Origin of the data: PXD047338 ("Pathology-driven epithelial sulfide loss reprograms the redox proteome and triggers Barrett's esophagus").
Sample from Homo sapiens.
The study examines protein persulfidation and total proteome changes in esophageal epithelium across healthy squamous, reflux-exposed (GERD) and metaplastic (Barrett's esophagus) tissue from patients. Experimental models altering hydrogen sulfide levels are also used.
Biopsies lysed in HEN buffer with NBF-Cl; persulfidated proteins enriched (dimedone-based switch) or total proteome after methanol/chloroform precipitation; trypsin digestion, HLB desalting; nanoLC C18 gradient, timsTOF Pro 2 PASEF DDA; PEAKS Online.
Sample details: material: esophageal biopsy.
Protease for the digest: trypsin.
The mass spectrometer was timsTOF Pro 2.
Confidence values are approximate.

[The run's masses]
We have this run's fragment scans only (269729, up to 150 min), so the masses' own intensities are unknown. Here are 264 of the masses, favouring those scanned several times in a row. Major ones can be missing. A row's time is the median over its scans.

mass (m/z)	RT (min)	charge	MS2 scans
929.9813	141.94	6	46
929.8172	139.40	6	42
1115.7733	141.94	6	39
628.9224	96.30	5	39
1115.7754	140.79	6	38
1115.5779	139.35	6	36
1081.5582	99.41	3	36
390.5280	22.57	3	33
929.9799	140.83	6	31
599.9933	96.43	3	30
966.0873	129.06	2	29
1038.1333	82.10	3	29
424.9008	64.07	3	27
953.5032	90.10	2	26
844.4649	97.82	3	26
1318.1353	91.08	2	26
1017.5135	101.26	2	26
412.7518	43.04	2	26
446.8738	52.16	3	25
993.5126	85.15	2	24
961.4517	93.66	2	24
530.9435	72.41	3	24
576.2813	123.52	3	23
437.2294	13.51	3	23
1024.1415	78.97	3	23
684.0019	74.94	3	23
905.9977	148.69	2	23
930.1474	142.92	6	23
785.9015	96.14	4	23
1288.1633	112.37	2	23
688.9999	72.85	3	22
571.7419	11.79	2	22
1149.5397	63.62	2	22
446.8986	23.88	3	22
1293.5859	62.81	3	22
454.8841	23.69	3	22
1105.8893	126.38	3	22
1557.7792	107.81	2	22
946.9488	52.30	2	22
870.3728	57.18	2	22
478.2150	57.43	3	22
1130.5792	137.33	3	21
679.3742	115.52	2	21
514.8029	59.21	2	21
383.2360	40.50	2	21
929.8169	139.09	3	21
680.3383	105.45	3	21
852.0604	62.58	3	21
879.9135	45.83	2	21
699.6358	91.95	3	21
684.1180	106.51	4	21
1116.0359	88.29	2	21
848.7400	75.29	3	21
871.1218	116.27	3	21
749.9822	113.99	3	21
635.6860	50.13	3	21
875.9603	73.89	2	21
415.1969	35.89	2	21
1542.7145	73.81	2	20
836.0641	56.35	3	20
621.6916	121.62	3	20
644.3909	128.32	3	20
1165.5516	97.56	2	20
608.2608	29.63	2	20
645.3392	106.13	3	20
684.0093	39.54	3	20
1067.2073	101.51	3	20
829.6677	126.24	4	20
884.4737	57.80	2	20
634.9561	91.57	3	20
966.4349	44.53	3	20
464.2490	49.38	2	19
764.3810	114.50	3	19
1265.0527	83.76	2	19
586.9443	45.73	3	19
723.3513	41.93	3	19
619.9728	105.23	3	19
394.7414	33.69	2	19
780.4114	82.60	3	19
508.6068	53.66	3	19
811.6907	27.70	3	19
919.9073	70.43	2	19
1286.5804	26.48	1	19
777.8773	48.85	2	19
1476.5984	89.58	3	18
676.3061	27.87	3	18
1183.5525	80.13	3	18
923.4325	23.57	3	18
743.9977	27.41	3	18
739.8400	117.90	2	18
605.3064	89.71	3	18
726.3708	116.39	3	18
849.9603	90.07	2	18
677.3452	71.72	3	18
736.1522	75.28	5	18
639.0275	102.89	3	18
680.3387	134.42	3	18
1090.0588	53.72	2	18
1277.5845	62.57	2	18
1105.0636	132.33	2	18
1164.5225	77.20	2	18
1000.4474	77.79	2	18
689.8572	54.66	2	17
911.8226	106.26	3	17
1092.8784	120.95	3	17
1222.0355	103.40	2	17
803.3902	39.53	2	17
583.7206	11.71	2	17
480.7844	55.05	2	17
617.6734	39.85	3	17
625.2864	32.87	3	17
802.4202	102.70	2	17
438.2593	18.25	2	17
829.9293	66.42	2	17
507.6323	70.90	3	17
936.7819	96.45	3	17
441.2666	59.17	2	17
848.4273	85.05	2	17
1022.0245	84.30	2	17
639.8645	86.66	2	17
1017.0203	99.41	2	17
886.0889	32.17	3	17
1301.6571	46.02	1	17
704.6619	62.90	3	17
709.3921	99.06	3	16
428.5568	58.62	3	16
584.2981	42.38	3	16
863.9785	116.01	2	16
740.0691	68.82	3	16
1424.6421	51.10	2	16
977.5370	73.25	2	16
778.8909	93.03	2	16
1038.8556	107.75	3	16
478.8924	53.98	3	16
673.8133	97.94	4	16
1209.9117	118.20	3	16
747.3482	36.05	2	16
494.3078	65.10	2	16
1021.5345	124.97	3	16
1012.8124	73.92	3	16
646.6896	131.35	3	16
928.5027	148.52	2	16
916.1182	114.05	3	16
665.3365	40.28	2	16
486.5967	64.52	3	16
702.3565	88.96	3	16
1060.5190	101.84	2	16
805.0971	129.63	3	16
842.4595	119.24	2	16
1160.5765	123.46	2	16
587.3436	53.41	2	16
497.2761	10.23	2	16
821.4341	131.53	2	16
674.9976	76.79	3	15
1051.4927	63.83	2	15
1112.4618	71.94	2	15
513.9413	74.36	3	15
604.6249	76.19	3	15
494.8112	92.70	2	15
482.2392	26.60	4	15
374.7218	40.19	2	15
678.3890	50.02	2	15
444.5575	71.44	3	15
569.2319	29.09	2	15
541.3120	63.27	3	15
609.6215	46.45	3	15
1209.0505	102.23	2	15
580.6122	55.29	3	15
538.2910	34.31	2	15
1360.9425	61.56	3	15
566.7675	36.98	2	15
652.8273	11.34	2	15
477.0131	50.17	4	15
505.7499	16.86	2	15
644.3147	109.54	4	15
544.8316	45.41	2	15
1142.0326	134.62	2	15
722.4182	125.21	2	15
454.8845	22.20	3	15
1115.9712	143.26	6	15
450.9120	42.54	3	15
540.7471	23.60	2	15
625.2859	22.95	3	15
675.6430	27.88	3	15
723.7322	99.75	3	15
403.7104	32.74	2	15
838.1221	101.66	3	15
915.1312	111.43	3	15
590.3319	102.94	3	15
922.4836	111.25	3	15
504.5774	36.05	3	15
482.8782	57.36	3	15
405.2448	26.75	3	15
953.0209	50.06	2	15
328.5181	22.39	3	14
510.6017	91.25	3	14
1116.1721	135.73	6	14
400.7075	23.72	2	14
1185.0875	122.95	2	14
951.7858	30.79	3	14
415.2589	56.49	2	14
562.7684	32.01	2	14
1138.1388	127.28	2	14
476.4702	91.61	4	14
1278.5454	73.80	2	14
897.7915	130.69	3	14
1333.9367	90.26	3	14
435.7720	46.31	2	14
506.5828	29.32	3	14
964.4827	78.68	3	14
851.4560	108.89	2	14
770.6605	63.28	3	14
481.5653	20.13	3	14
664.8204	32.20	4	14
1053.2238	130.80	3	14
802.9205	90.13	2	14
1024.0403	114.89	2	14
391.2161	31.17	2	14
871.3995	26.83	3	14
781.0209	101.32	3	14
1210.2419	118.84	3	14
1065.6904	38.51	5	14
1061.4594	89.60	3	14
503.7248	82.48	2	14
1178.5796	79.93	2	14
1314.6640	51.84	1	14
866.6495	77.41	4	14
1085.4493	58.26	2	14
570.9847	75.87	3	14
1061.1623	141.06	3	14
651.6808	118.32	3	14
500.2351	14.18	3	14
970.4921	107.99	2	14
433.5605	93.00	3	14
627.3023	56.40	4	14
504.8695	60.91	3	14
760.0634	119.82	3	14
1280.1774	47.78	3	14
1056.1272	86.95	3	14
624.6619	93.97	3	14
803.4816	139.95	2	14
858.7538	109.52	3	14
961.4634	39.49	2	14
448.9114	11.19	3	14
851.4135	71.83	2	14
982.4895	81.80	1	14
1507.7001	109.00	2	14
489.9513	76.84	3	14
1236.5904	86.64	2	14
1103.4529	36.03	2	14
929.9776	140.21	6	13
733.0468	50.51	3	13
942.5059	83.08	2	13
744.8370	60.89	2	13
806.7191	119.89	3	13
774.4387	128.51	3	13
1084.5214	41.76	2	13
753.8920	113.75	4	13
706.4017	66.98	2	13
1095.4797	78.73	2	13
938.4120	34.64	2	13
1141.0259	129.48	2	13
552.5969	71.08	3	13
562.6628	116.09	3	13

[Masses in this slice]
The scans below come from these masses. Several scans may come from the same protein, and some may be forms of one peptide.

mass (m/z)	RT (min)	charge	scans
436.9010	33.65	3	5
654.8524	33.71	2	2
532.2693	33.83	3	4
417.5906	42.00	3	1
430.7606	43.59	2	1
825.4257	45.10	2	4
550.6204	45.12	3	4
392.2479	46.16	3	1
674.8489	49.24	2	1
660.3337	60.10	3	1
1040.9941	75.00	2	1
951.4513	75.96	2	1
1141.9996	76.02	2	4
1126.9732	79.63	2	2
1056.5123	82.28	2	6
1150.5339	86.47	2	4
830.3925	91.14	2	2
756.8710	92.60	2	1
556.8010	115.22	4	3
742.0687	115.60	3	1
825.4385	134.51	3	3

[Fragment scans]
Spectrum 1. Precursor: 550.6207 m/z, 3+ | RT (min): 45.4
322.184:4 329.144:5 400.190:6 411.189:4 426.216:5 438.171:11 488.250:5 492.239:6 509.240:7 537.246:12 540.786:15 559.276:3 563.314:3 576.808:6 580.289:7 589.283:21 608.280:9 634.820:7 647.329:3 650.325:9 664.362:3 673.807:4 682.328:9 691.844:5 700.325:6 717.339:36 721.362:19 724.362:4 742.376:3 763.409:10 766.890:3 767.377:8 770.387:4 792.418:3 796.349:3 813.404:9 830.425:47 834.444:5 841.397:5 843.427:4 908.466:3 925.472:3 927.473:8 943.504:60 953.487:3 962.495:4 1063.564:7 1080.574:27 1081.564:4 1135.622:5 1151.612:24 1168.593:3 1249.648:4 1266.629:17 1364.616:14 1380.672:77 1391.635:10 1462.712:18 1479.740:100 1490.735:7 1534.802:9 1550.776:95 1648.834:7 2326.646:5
Top hit: VAVNDAHLLQYNHR
Confidence in the match: almost certain, 99%
From: Galectin-3 (LGALS3, P17931)
Annotated peaks:
426.216 y3
589.283 y4
717.339 y5
830.425 y6
943.504 y7
1080.574 y8
540.786 y8++
1151.612 y9
1266.629 y10
1380.672 y11
1479.740 y12
1550.776 y13
813.404 y6-NH3
682.328 y11-NH3++
1462.712 y12-NH3
766.890 y13-H2O++
767.377 y13-NH3++
322.184 AHL internal
329.144 VND internal
438.171 NDAH internal

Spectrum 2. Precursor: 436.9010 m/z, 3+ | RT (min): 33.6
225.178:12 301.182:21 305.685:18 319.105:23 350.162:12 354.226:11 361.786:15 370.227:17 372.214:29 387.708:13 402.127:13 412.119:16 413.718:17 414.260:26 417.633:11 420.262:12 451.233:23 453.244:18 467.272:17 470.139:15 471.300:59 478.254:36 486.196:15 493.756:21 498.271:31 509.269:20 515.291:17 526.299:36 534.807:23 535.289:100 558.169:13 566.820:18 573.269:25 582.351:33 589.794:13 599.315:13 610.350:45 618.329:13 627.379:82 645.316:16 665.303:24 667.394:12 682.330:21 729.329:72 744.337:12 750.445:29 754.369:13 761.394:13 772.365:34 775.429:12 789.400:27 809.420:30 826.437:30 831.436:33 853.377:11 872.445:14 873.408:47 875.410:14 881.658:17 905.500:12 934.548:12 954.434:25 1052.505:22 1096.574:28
Top hit: LKITGNM[+15.9949]GLAM[+15.9949]K
Confidence in the match: highly likely, 90%
From: Sterol carrier protein 2 (SCP2, P22307)
Annotated peaks:
535.289 y5
682.330 y6
954.434 y9
627.379 b6
387.708 b7++
831.436 b8
618.329 y6-CH4SO
665.303 y6-NH3
589.794 y11-NH3++
610.350 b6-NH3
319.105 GNM[+15.9949] internal

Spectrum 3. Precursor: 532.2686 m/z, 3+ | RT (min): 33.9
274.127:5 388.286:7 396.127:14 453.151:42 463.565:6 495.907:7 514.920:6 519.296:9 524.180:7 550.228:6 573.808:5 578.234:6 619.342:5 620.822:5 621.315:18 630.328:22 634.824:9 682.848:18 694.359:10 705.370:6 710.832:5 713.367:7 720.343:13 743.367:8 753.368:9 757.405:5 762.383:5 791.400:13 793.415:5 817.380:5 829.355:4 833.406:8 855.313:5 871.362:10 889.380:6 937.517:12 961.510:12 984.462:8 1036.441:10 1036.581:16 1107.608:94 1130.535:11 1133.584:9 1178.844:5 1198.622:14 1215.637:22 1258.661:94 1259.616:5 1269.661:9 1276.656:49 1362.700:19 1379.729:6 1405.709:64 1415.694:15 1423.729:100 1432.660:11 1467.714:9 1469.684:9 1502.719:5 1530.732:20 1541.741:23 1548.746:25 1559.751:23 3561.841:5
Top hit: not identified

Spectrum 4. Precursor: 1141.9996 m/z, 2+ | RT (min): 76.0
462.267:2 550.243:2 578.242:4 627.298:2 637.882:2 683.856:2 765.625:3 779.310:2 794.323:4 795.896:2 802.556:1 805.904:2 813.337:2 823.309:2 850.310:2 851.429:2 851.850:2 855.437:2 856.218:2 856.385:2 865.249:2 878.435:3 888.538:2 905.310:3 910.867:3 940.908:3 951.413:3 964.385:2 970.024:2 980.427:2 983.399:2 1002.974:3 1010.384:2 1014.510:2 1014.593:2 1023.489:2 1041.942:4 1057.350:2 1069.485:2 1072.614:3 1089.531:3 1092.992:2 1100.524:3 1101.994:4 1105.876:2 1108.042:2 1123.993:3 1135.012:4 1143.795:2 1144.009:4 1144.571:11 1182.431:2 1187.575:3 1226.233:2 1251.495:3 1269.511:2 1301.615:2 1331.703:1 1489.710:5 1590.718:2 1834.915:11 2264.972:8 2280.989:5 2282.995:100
Top hit: VTM[+15.9949]TEDTSTDTAYM[+15.9949]ELSSLR
Confidence in the match: highly likely, 90%
From: Immunoglobulin heavy variable 1-24 (IGHV1-24, A0A0C4DH33)
Annotated peaks:
462.267 y4
851.429 y7
1014.510 y8
1301.615 y11
1489.710 y13
1590.718 y14
1041.942 y18++
578.242 b5
794.323 b7
1269.511 b12
964.385 b9-H2O
1251.495 b12-H2O
2282.995 prec

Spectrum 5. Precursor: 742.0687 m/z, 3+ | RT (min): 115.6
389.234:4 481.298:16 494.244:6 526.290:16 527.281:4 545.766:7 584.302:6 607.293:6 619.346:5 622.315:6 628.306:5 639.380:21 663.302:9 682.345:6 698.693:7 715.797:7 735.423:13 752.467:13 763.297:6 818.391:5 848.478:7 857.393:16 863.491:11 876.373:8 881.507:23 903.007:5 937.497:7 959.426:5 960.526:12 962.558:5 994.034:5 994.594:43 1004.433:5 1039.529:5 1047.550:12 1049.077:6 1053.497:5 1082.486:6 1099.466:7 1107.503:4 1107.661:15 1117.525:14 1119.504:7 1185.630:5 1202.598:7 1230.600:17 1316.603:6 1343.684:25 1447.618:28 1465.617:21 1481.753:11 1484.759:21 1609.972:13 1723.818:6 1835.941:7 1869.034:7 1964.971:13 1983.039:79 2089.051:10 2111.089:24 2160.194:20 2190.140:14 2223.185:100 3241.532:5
Top hit: IQDEENKM[+15.9949]LLLEILHEIK
Confidence in the match: almost certain, 99%
From: ERO1-like protein alpha (ERO1A, Q96HE7)
Annotated peaks:
389.234 y3
526.290 y4
639.380 y5
752.467 y6
881.507 y7
994.594 y8
1107.661 y9
1983.039 y16
2111.089 y17
857.393 b7
1004.433 b8
1117.525 b9
1230.600 b10
1343.684 b11
1835.941 b15
1964.971 b16
1039.529 b17++
863.491 y7-H2O
1047.550 y17-NH3++
607.293 b10-NH3++
1202.598 a10

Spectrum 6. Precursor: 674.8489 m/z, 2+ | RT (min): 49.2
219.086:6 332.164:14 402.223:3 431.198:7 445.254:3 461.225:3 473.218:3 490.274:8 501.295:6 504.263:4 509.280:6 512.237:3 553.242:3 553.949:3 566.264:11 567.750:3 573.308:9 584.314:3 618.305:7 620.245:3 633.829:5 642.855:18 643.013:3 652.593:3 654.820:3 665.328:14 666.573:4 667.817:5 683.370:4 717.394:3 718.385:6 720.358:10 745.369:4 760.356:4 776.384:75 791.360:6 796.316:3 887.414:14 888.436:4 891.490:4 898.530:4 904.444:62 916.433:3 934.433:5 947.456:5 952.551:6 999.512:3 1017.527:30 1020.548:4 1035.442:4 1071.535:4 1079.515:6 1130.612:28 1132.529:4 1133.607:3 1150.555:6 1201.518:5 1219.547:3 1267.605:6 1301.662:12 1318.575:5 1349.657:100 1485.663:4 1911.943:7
Top hit: AM[+15.9949]LLQGTESLNR
Confidence in the match: highly likely, 90%
From: Vesicle transport through interaction with t-SNAREs homolog 1B (VTI1B, Q9UEU0)
Annotated peaks:
776.384 y7
904.444 y8
1017.527 y9
1130.612 y10
332.164 b3
445.254 b4
573.308 b5
947.456 b9
887.414 y8-NH3
999.512 y9-H2O

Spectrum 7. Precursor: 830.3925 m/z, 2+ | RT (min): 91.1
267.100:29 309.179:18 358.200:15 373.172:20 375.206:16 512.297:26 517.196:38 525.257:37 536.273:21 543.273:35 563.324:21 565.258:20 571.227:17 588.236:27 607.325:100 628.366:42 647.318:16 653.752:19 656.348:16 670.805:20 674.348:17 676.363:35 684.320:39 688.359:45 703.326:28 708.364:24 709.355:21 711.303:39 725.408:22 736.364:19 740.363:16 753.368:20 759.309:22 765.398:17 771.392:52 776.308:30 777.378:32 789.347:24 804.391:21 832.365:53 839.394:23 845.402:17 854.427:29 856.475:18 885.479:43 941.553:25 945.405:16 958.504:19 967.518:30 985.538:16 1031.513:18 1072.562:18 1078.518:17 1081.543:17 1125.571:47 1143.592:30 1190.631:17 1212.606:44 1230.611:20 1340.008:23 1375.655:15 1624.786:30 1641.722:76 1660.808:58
Top hit: LGISGDIDLTSASYTM[+15.9949]
Confidence in the match: almost certain, 99%
From: Galectin-3 (LGALS3, P17931)
Annotated peaks:
267.100 y2
517.196 y4
588.236 y5
776.308 y7
543.273 b6
771.392 b8
985.538 b10
1072.562 b11
1143.592 b12
1230.611 b13
525.257 b6-H2O
753.368 b8-H2O
967.518 b10-H2O
1125.571 b12-H2O
1212.606 b13-H2O
1375.655 b14-H2O
373.172 ISGD internal

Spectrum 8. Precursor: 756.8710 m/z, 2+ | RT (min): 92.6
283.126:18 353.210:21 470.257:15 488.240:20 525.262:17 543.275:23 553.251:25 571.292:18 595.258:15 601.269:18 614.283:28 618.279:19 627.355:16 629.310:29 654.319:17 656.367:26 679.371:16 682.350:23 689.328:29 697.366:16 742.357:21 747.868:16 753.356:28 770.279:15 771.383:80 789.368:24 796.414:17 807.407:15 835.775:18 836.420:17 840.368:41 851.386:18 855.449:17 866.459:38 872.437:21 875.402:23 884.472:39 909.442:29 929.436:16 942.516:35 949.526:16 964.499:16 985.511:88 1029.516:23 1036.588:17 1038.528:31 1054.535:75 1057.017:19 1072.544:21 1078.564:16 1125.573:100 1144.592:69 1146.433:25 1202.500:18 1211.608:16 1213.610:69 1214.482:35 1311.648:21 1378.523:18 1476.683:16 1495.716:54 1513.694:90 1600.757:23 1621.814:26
Relative to scan 7, this peptide measures about 147.04 Da lighter. Shared peaks include scan 7's b6, b8 and b11.
Top hit: LGISGDIDLTSASYT
Confidence in the match: almost certain, 99%
From: Galectin-3 (LGALS3, P17931)
Annotated peaks:
283.126 y2
742.357 y7
543.275 b6
656.367 b7
771.383 b8
884.472 b9
985.511 b10
1072.544 b11
353.210 b4-H2O
525.262 b6-H2O
866.459 b9-H2O
1054.535 b11-H2O
1125.573 b12-H2O
747.868 prec-H2O++

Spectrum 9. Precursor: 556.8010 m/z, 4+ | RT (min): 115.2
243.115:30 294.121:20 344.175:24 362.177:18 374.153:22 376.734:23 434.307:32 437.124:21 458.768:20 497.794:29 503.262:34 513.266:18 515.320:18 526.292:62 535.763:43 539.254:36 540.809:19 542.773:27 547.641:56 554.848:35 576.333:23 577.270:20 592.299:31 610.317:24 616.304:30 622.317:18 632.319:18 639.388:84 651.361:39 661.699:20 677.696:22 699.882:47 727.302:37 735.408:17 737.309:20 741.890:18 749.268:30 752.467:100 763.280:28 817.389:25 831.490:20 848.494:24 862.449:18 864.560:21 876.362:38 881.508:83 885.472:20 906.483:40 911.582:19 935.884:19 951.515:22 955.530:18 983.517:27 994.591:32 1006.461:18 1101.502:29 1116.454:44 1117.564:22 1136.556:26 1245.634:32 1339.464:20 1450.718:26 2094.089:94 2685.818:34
Same neutral mass as scan 5, at another charge and at about the same time. The peaks in common include that scan's y4, y5, y6, y7 and y8.
Top hit: IQDEENKM[+15.9949]LLLEILHEIK
Confidence in the match: highly likely, 90%
From: ERO1-like protein alpha (ERO1A, Q96HE7)
Annotated peaks:
526.292 y4
639.388 y5
752.467 y6
376.734 y6++
881.508 y7
994.591 y8
497.794 y8++
661.699 y16+++
983.517 y16-NH3++
2094.089 y17-NH3
503.262 NKM[+15.9949]L internal

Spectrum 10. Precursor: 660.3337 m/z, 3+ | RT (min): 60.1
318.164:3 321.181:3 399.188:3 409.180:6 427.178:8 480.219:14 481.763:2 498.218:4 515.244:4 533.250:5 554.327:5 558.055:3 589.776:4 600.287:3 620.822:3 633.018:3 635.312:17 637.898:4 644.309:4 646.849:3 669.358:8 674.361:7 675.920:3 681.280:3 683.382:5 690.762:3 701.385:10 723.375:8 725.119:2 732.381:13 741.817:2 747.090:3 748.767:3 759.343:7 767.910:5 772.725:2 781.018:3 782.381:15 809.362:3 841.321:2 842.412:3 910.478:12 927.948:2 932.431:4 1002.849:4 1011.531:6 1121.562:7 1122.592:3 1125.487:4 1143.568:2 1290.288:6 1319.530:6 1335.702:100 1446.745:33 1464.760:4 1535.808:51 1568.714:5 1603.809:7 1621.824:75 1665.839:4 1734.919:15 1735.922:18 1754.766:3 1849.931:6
Top hit: EDLSAQPVQTKFPAYER
Confidence in the match: almost certain, 99%
From: Tight junction protein 1 (TJP1, Q07157)
Annotated peaks:
635.312 y5
318.164 y5++
782.381 y6
910.478 y7
1011.531 y8
1335.702 y11
732.381 y12++
767.910 y13++
1621.824 y14
1734.919 y15
1849.931 y16
1121.562 y9-H2O
1446.745 y12-NH3
723.375 y12-H2O++
1603.809 y14-H2O
427.178 b4-H2O
498.218 b5-H2O
554.327 PVQTK internal
1735.922 y15 isotope

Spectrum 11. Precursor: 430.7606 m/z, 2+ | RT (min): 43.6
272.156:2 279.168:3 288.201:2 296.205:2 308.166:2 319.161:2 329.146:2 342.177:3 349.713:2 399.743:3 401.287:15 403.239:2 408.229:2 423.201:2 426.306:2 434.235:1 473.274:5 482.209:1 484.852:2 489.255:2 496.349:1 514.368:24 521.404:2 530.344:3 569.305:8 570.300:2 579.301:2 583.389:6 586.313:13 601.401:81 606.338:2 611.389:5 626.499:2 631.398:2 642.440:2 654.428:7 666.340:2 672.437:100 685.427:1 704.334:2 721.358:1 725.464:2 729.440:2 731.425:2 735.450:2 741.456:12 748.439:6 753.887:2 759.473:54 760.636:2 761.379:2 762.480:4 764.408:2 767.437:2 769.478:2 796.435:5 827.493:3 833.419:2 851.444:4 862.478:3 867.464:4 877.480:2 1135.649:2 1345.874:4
Top hit: TSASIILR
Confidence in the match: almost certain, 99%
From: T-complex protein 1 subunit alpha (TCP1, P17987)
Annotated peaks:
288.201 y2
401.287 y3
514.368 y4
601.401 y5
672.437 y6
759.473 y7
583.389 y5-H2O
654.428 y6-H2O
741.456 y7-H2O
329.146 b4-H2O

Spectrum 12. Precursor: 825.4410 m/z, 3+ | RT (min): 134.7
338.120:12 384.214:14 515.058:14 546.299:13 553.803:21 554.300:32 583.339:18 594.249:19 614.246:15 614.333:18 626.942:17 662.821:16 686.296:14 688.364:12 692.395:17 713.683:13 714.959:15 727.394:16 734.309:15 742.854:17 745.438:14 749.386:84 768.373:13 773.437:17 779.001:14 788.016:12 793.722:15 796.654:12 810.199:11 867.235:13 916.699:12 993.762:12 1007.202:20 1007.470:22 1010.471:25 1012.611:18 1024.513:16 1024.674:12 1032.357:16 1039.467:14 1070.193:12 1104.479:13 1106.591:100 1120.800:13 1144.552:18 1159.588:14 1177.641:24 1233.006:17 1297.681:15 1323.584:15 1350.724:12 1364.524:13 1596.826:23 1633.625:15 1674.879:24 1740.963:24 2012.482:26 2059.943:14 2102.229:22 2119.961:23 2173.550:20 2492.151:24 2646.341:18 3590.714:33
Top hit: ATTPVIM[+15.9949]VGPGTGVAPFIGFIQER
Confidence in the match: about even, 60%
From: NADPH--cytochrome P450 reductase (POR, P16435), if the peptide is right
Annotated peaks:
749.386 y6
1106.591 y9
553.803 y9++
1177.641 y10
583.339 b6
1297.681 b14
1350.724 b15-H2O

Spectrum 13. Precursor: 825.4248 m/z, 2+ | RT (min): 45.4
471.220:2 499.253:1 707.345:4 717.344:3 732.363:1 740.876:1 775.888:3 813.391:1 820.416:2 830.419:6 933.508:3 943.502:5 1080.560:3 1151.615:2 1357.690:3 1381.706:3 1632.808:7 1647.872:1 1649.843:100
The same neutral mass as scan 1, at another charge and at about the same time. The peaks in common include scan 1's y5, y6, y7, y8 and y9.
Top hit: VAVNDAHLLQYNHR
Confidence in the match: highly likely, 90%
From: Galectin-3 (LGALS3, P17931)
Annotated peaks:
717.344 y5
830.419 y6
943.502 y7
1080.560 y8
1151.615 y9
775.888 y13++
499.253 b5
707.345 b7
820.416 b8
933.508 b9
813.391 y6-NH3
1649.843 prec

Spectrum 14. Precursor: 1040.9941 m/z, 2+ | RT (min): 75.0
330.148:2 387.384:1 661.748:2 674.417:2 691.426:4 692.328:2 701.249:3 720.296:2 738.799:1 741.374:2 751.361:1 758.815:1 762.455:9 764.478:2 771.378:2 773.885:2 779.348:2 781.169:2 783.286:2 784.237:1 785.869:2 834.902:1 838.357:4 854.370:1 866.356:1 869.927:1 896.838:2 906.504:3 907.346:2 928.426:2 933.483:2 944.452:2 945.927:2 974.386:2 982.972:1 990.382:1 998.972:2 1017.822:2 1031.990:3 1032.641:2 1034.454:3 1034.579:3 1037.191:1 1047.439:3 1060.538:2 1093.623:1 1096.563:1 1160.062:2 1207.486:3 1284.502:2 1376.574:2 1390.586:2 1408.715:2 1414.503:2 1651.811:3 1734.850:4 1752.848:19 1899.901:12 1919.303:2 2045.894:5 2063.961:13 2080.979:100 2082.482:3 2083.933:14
Top hit: RPLNPLASGQGTSEENTFY
Confidence in the match: highly likely, 90%
From: ERO1-like protein alpha (ERO1A, Q96HE7)
Annotated peaks:
1047.439 y9
1390.586 y13
691.426 b6
762.455 b7
906.504 b9
1034.579 b10
1408.715 b14
1651.811 b16
1752.848 b17
1899.901 b18
1734.850 b17-H2O
1031.990 prec-H2O++

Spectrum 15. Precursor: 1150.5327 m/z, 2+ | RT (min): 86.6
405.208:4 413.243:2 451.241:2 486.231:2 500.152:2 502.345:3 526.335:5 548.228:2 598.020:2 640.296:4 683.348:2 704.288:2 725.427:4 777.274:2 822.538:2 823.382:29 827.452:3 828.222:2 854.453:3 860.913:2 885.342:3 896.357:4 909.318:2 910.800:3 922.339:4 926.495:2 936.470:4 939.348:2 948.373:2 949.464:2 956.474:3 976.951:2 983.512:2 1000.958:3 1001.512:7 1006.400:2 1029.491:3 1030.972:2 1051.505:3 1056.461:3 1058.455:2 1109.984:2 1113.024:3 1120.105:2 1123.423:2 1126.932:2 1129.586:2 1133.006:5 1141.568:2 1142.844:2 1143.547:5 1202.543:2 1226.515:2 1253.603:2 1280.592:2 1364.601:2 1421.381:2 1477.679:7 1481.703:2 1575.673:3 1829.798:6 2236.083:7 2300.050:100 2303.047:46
Top hit: AVEILAQEM[+15.9949]M[+15.9949]TDLPSSFEEK
Confidence in the match: highly likely, 90%
From: Sterol carrier protein 2 (SCP2, P22307)
Annotated peaks:
823.382 y7
936.470 y8
1051.505 y9
1575.673 y13
1000.958 y17++
413.243 b4
725.427 b7
854.453 b8
1001.512 b9
1364.601 b12
1477.679 b13
1056.461 y18-H2O++

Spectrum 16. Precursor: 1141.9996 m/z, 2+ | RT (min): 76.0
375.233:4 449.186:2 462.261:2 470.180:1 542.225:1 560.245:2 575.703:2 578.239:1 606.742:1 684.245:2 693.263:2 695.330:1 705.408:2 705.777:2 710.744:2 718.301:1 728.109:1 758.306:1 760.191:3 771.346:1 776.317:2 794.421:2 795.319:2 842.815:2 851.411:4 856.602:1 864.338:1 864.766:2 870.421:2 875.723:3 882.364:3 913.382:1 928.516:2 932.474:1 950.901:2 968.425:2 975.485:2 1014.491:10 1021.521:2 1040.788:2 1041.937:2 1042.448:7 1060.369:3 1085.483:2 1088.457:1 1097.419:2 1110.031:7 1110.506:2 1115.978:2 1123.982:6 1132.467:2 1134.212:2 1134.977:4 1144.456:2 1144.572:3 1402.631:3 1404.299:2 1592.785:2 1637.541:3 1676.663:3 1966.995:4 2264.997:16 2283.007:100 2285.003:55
The same precursor as scan 4 and at about the same time. The peaks in common include scan 4's b5, y4, y7, y8 and y18++.
Top hit: VTM[+15.9949]TEDTSTDTAYM[+15.9949]ELSSLR
Confidence in the match: highly likely, 90%
From: Immunoglobulin heavy variable 1-24 (IGHV1-24, A0A0C4DH33)
Annotated peaks:
375.233 y3
462.261 y4
851.411 y7
1014.491 y8
1402.631 y12
968.425 y17++
1041.937 y18++
578.239 b5
693.263 b6
1097.419 b10
1021.521 y9-CH4SO
560.245 b5-H2O
776.317 b7-H2O

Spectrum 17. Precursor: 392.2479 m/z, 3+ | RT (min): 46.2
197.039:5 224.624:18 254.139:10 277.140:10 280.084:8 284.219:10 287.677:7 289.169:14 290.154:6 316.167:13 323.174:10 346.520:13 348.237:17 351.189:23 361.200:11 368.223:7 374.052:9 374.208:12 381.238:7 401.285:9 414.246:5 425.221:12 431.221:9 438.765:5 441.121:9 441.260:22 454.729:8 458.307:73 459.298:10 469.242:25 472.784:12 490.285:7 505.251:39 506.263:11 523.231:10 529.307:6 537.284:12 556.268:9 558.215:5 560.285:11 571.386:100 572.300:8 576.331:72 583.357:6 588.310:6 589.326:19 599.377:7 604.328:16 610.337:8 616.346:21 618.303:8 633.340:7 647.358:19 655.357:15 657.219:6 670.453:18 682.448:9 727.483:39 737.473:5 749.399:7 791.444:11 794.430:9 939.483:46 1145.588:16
Top hit: GRHPGVIGLLR
Confidence in the match: highly likely, 90%
From: 60 kDa lysophospholipase (ASPG, Q86U10)
Annotated peaks:
401.285 y3
458.307 y4
571.386 y5
670.453 y6
727.483 y7
351.189 b3
224.624 b4++
604.328 b6
472.784 y9-NH3++
431.221 b4-NH3
576.331 a6

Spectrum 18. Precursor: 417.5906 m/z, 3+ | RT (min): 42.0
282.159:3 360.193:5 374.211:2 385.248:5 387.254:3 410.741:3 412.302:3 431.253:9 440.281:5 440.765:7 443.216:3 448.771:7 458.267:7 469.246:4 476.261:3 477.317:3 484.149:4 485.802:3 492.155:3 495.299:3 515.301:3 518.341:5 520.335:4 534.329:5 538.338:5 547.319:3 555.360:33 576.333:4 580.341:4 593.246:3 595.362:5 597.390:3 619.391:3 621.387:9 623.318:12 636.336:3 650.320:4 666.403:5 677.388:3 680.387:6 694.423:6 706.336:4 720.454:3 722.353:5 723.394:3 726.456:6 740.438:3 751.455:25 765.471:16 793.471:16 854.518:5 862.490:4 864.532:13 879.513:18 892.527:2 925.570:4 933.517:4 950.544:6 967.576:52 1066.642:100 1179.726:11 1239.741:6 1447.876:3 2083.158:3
Top hit: ALVAQGRPALVR
Confidence in the match: almost certain, 98%
From: Tetratricopeptide repeat protein 22 (TTC22, Q5TAA0)
Annotated peaks:
555.360 y5
448.771 y8++
967.576 y9
1066.642 y10
1179.726 y11
793.471 b8
538.338 y5-NH3
751.455 y7-NH3
879.513 y8-NH3
950.544 y9-NH3
765.471 a8

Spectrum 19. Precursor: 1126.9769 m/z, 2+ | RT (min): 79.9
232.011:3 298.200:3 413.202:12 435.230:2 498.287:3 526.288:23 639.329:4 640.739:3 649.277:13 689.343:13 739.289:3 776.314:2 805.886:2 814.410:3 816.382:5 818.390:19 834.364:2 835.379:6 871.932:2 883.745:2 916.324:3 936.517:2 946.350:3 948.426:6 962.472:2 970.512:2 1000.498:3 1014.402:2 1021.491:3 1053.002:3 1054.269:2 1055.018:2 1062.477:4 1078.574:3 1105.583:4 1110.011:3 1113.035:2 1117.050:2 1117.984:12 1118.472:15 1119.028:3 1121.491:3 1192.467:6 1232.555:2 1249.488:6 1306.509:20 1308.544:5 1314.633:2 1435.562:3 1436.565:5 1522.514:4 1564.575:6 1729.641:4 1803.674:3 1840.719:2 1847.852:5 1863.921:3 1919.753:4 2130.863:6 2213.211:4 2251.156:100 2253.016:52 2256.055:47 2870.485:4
Top hit: [+42.0106]-ALADLYEEGGGGGGEGEDNADSK
Confidence in the match: highly likely, 90%
From: Isoform 3 of Interleukin-1 receptor antagonist protein (IL1RN, P18510-3)
Annotated peaks:
649.277 y6
1192.467 y13
1249.488 y14
1306.509 y15
1435.562 y16
1564.575 y17
1840.719 y19
413.202 b4
526.288 b5
689.343 b6
818.390 b7
1232.555 b13
498.287 a5
1117.984 prec-H2O++
1118.472 prec-NH3++
1436.565 y16 isotope

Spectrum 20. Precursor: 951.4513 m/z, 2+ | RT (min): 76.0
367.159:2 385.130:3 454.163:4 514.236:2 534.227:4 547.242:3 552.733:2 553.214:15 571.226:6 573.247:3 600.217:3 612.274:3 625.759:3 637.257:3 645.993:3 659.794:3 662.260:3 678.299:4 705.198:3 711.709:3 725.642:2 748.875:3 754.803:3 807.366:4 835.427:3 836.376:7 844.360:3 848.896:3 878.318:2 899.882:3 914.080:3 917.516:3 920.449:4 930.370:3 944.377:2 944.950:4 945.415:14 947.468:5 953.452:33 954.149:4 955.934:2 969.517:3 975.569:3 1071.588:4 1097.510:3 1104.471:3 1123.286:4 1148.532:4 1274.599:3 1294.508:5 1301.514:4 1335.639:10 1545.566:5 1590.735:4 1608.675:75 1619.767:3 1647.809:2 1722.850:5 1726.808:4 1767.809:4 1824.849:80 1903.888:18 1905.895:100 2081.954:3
Top hit: unassigned

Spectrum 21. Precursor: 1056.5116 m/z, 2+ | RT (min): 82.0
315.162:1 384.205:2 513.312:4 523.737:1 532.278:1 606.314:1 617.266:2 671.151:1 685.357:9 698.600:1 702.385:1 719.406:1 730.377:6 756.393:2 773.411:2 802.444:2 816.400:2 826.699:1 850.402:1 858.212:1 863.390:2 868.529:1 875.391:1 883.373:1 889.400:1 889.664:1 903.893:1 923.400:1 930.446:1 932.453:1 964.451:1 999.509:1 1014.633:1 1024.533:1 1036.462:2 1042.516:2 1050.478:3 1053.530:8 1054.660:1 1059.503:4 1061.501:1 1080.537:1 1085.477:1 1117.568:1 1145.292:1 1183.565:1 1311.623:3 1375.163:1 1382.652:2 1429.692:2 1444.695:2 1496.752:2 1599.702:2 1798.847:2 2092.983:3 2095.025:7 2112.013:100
Top hit: LADLM[+15.9949]GLAEEPEAAGDPQLR
Confidence in the match: highly likely, 90%
From: Tetratricopeptide repeat protein 22 (TTC22, Q5TAA0)
Annotated peaks:
513.312 y4
685.357 y6
756.393 y7
1053.530 y10
1311.623 y12
1382.652 y13
850.402 y16++
964.451 y18++
730.377 b7
930.446 b9
1059.503 b10
1599.702 b16
932.453 y18-CH4SO++
702.385 a7
2112.013 prec

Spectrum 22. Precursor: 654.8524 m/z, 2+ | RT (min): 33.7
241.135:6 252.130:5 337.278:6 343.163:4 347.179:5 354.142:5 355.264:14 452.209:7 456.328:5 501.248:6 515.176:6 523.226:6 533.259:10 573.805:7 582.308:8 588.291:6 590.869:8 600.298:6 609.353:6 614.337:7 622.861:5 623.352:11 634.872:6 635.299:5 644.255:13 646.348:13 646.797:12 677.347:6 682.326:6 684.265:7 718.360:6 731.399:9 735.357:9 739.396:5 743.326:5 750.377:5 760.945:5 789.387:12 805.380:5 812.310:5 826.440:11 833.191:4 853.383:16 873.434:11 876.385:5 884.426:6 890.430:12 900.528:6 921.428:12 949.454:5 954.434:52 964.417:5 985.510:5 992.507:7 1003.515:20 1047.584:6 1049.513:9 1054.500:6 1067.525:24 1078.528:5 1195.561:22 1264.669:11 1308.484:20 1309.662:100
Top hit: LKITGNM[+15.9949]GLAM[+15.9949]K
Confidence in the match: highly likely, 90%
From: Sterol carrier protein 2 (SCP2, P22307)
Annotated peaks:
682.326 y6
853.383 y8
954.434 y9
1067.525 y10
355.264 b3
789.387 y8-CH4SO
890.430 y9-CH4SO
1003.515 y10-CH4SO
1049.513 y10-H2O
646.348 prec-NH3++

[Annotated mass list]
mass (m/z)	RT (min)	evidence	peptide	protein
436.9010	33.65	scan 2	LKITGNM[+15.9949]GLAM[+15.9949]K	SCP2
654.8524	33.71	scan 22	LKITGNM[+15.9949]GLAM[+15.9949]K	SCP2
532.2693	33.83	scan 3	unlabelled	-
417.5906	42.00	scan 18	ALVAQGRPALVR	TTC22
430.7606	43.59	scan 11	TSASIILR	TCP1
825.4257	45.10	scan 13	VAVNDAHLLQYNHR	LGALS3
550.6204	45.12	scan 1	VAVNDAHLLQYNHR	LGALS3
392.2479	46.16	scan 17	GRHPGVIGLLR	ASPG
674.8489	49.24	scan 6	AM[+15.9949]LLQGTESLNR	VTI1B
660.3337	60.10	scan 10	EDLSAQPVQTKFPAYER	TJP1
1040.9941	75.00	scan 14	RPLNPLASGQGTSEENTFY	ERO1A
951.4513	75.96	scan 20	unlabelled	-
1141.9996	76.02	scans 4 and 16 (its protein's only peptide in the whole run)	VTM[+15.9949]TEDTSTDTAYM[+15.9949]ELSSLR	IGHV1-24 (rests on one peptide)
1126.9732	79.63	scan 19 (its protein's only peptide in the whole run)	[+42.0106]-ALADLYEEGGGGGGEGEDNADSK	IL1RN (rests on one peptide)
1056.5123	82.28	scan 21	LADLM[+15.9949]GLAEEPEAAGDPQLR	TTC22
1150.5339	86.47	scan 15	AVEILAQEM[+15.9949]M[+15.9949]TDLPSSFEEK	SCP2
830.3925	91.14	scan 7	LGISGDIDLTSASYTM[+15.9949]	LGALS3
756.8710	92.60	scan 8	LGISGDIDLTSASYT	LGALS3
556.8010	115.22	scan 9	IQDEENKM[+15.9949]LLLEILHEIK	ERO1A
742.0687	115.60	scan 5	IQDEENKM[+15.9949]LLLEILHEIK	ERO1A
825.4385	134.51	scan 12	ATTPVIM[+15.9949]VGPGTGVAPFIGFIQER (uncertain)	POR, if the peptide is right

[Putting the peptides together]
- Scans 1, 7, 8 and 13: 3 peptides of Galectin-3 (LGALS3, P17931). These scans cover residues 211-224 and 234-249 of its 250 residues.
- Scans 2, 15 and 22: 2 peptides of Sterol carrier protein 2 (SCP2, P22307). These scans cover residues 251-270 and 523-534 of its 547 residues.
- Scans 5, 9 and 14: 2 peptides of ERO1-like protein alpha (ERO1A, Q96HE7). These scans cover residues 216-234 and 335-352 of its 468 residues.
- Scans 18 and 21: 2 peptides of Tetratricopeptide repeat protein 22 (TTC22, Q5TAA0). These scans cover residues 126-145 and 534-545 of its 569 residues.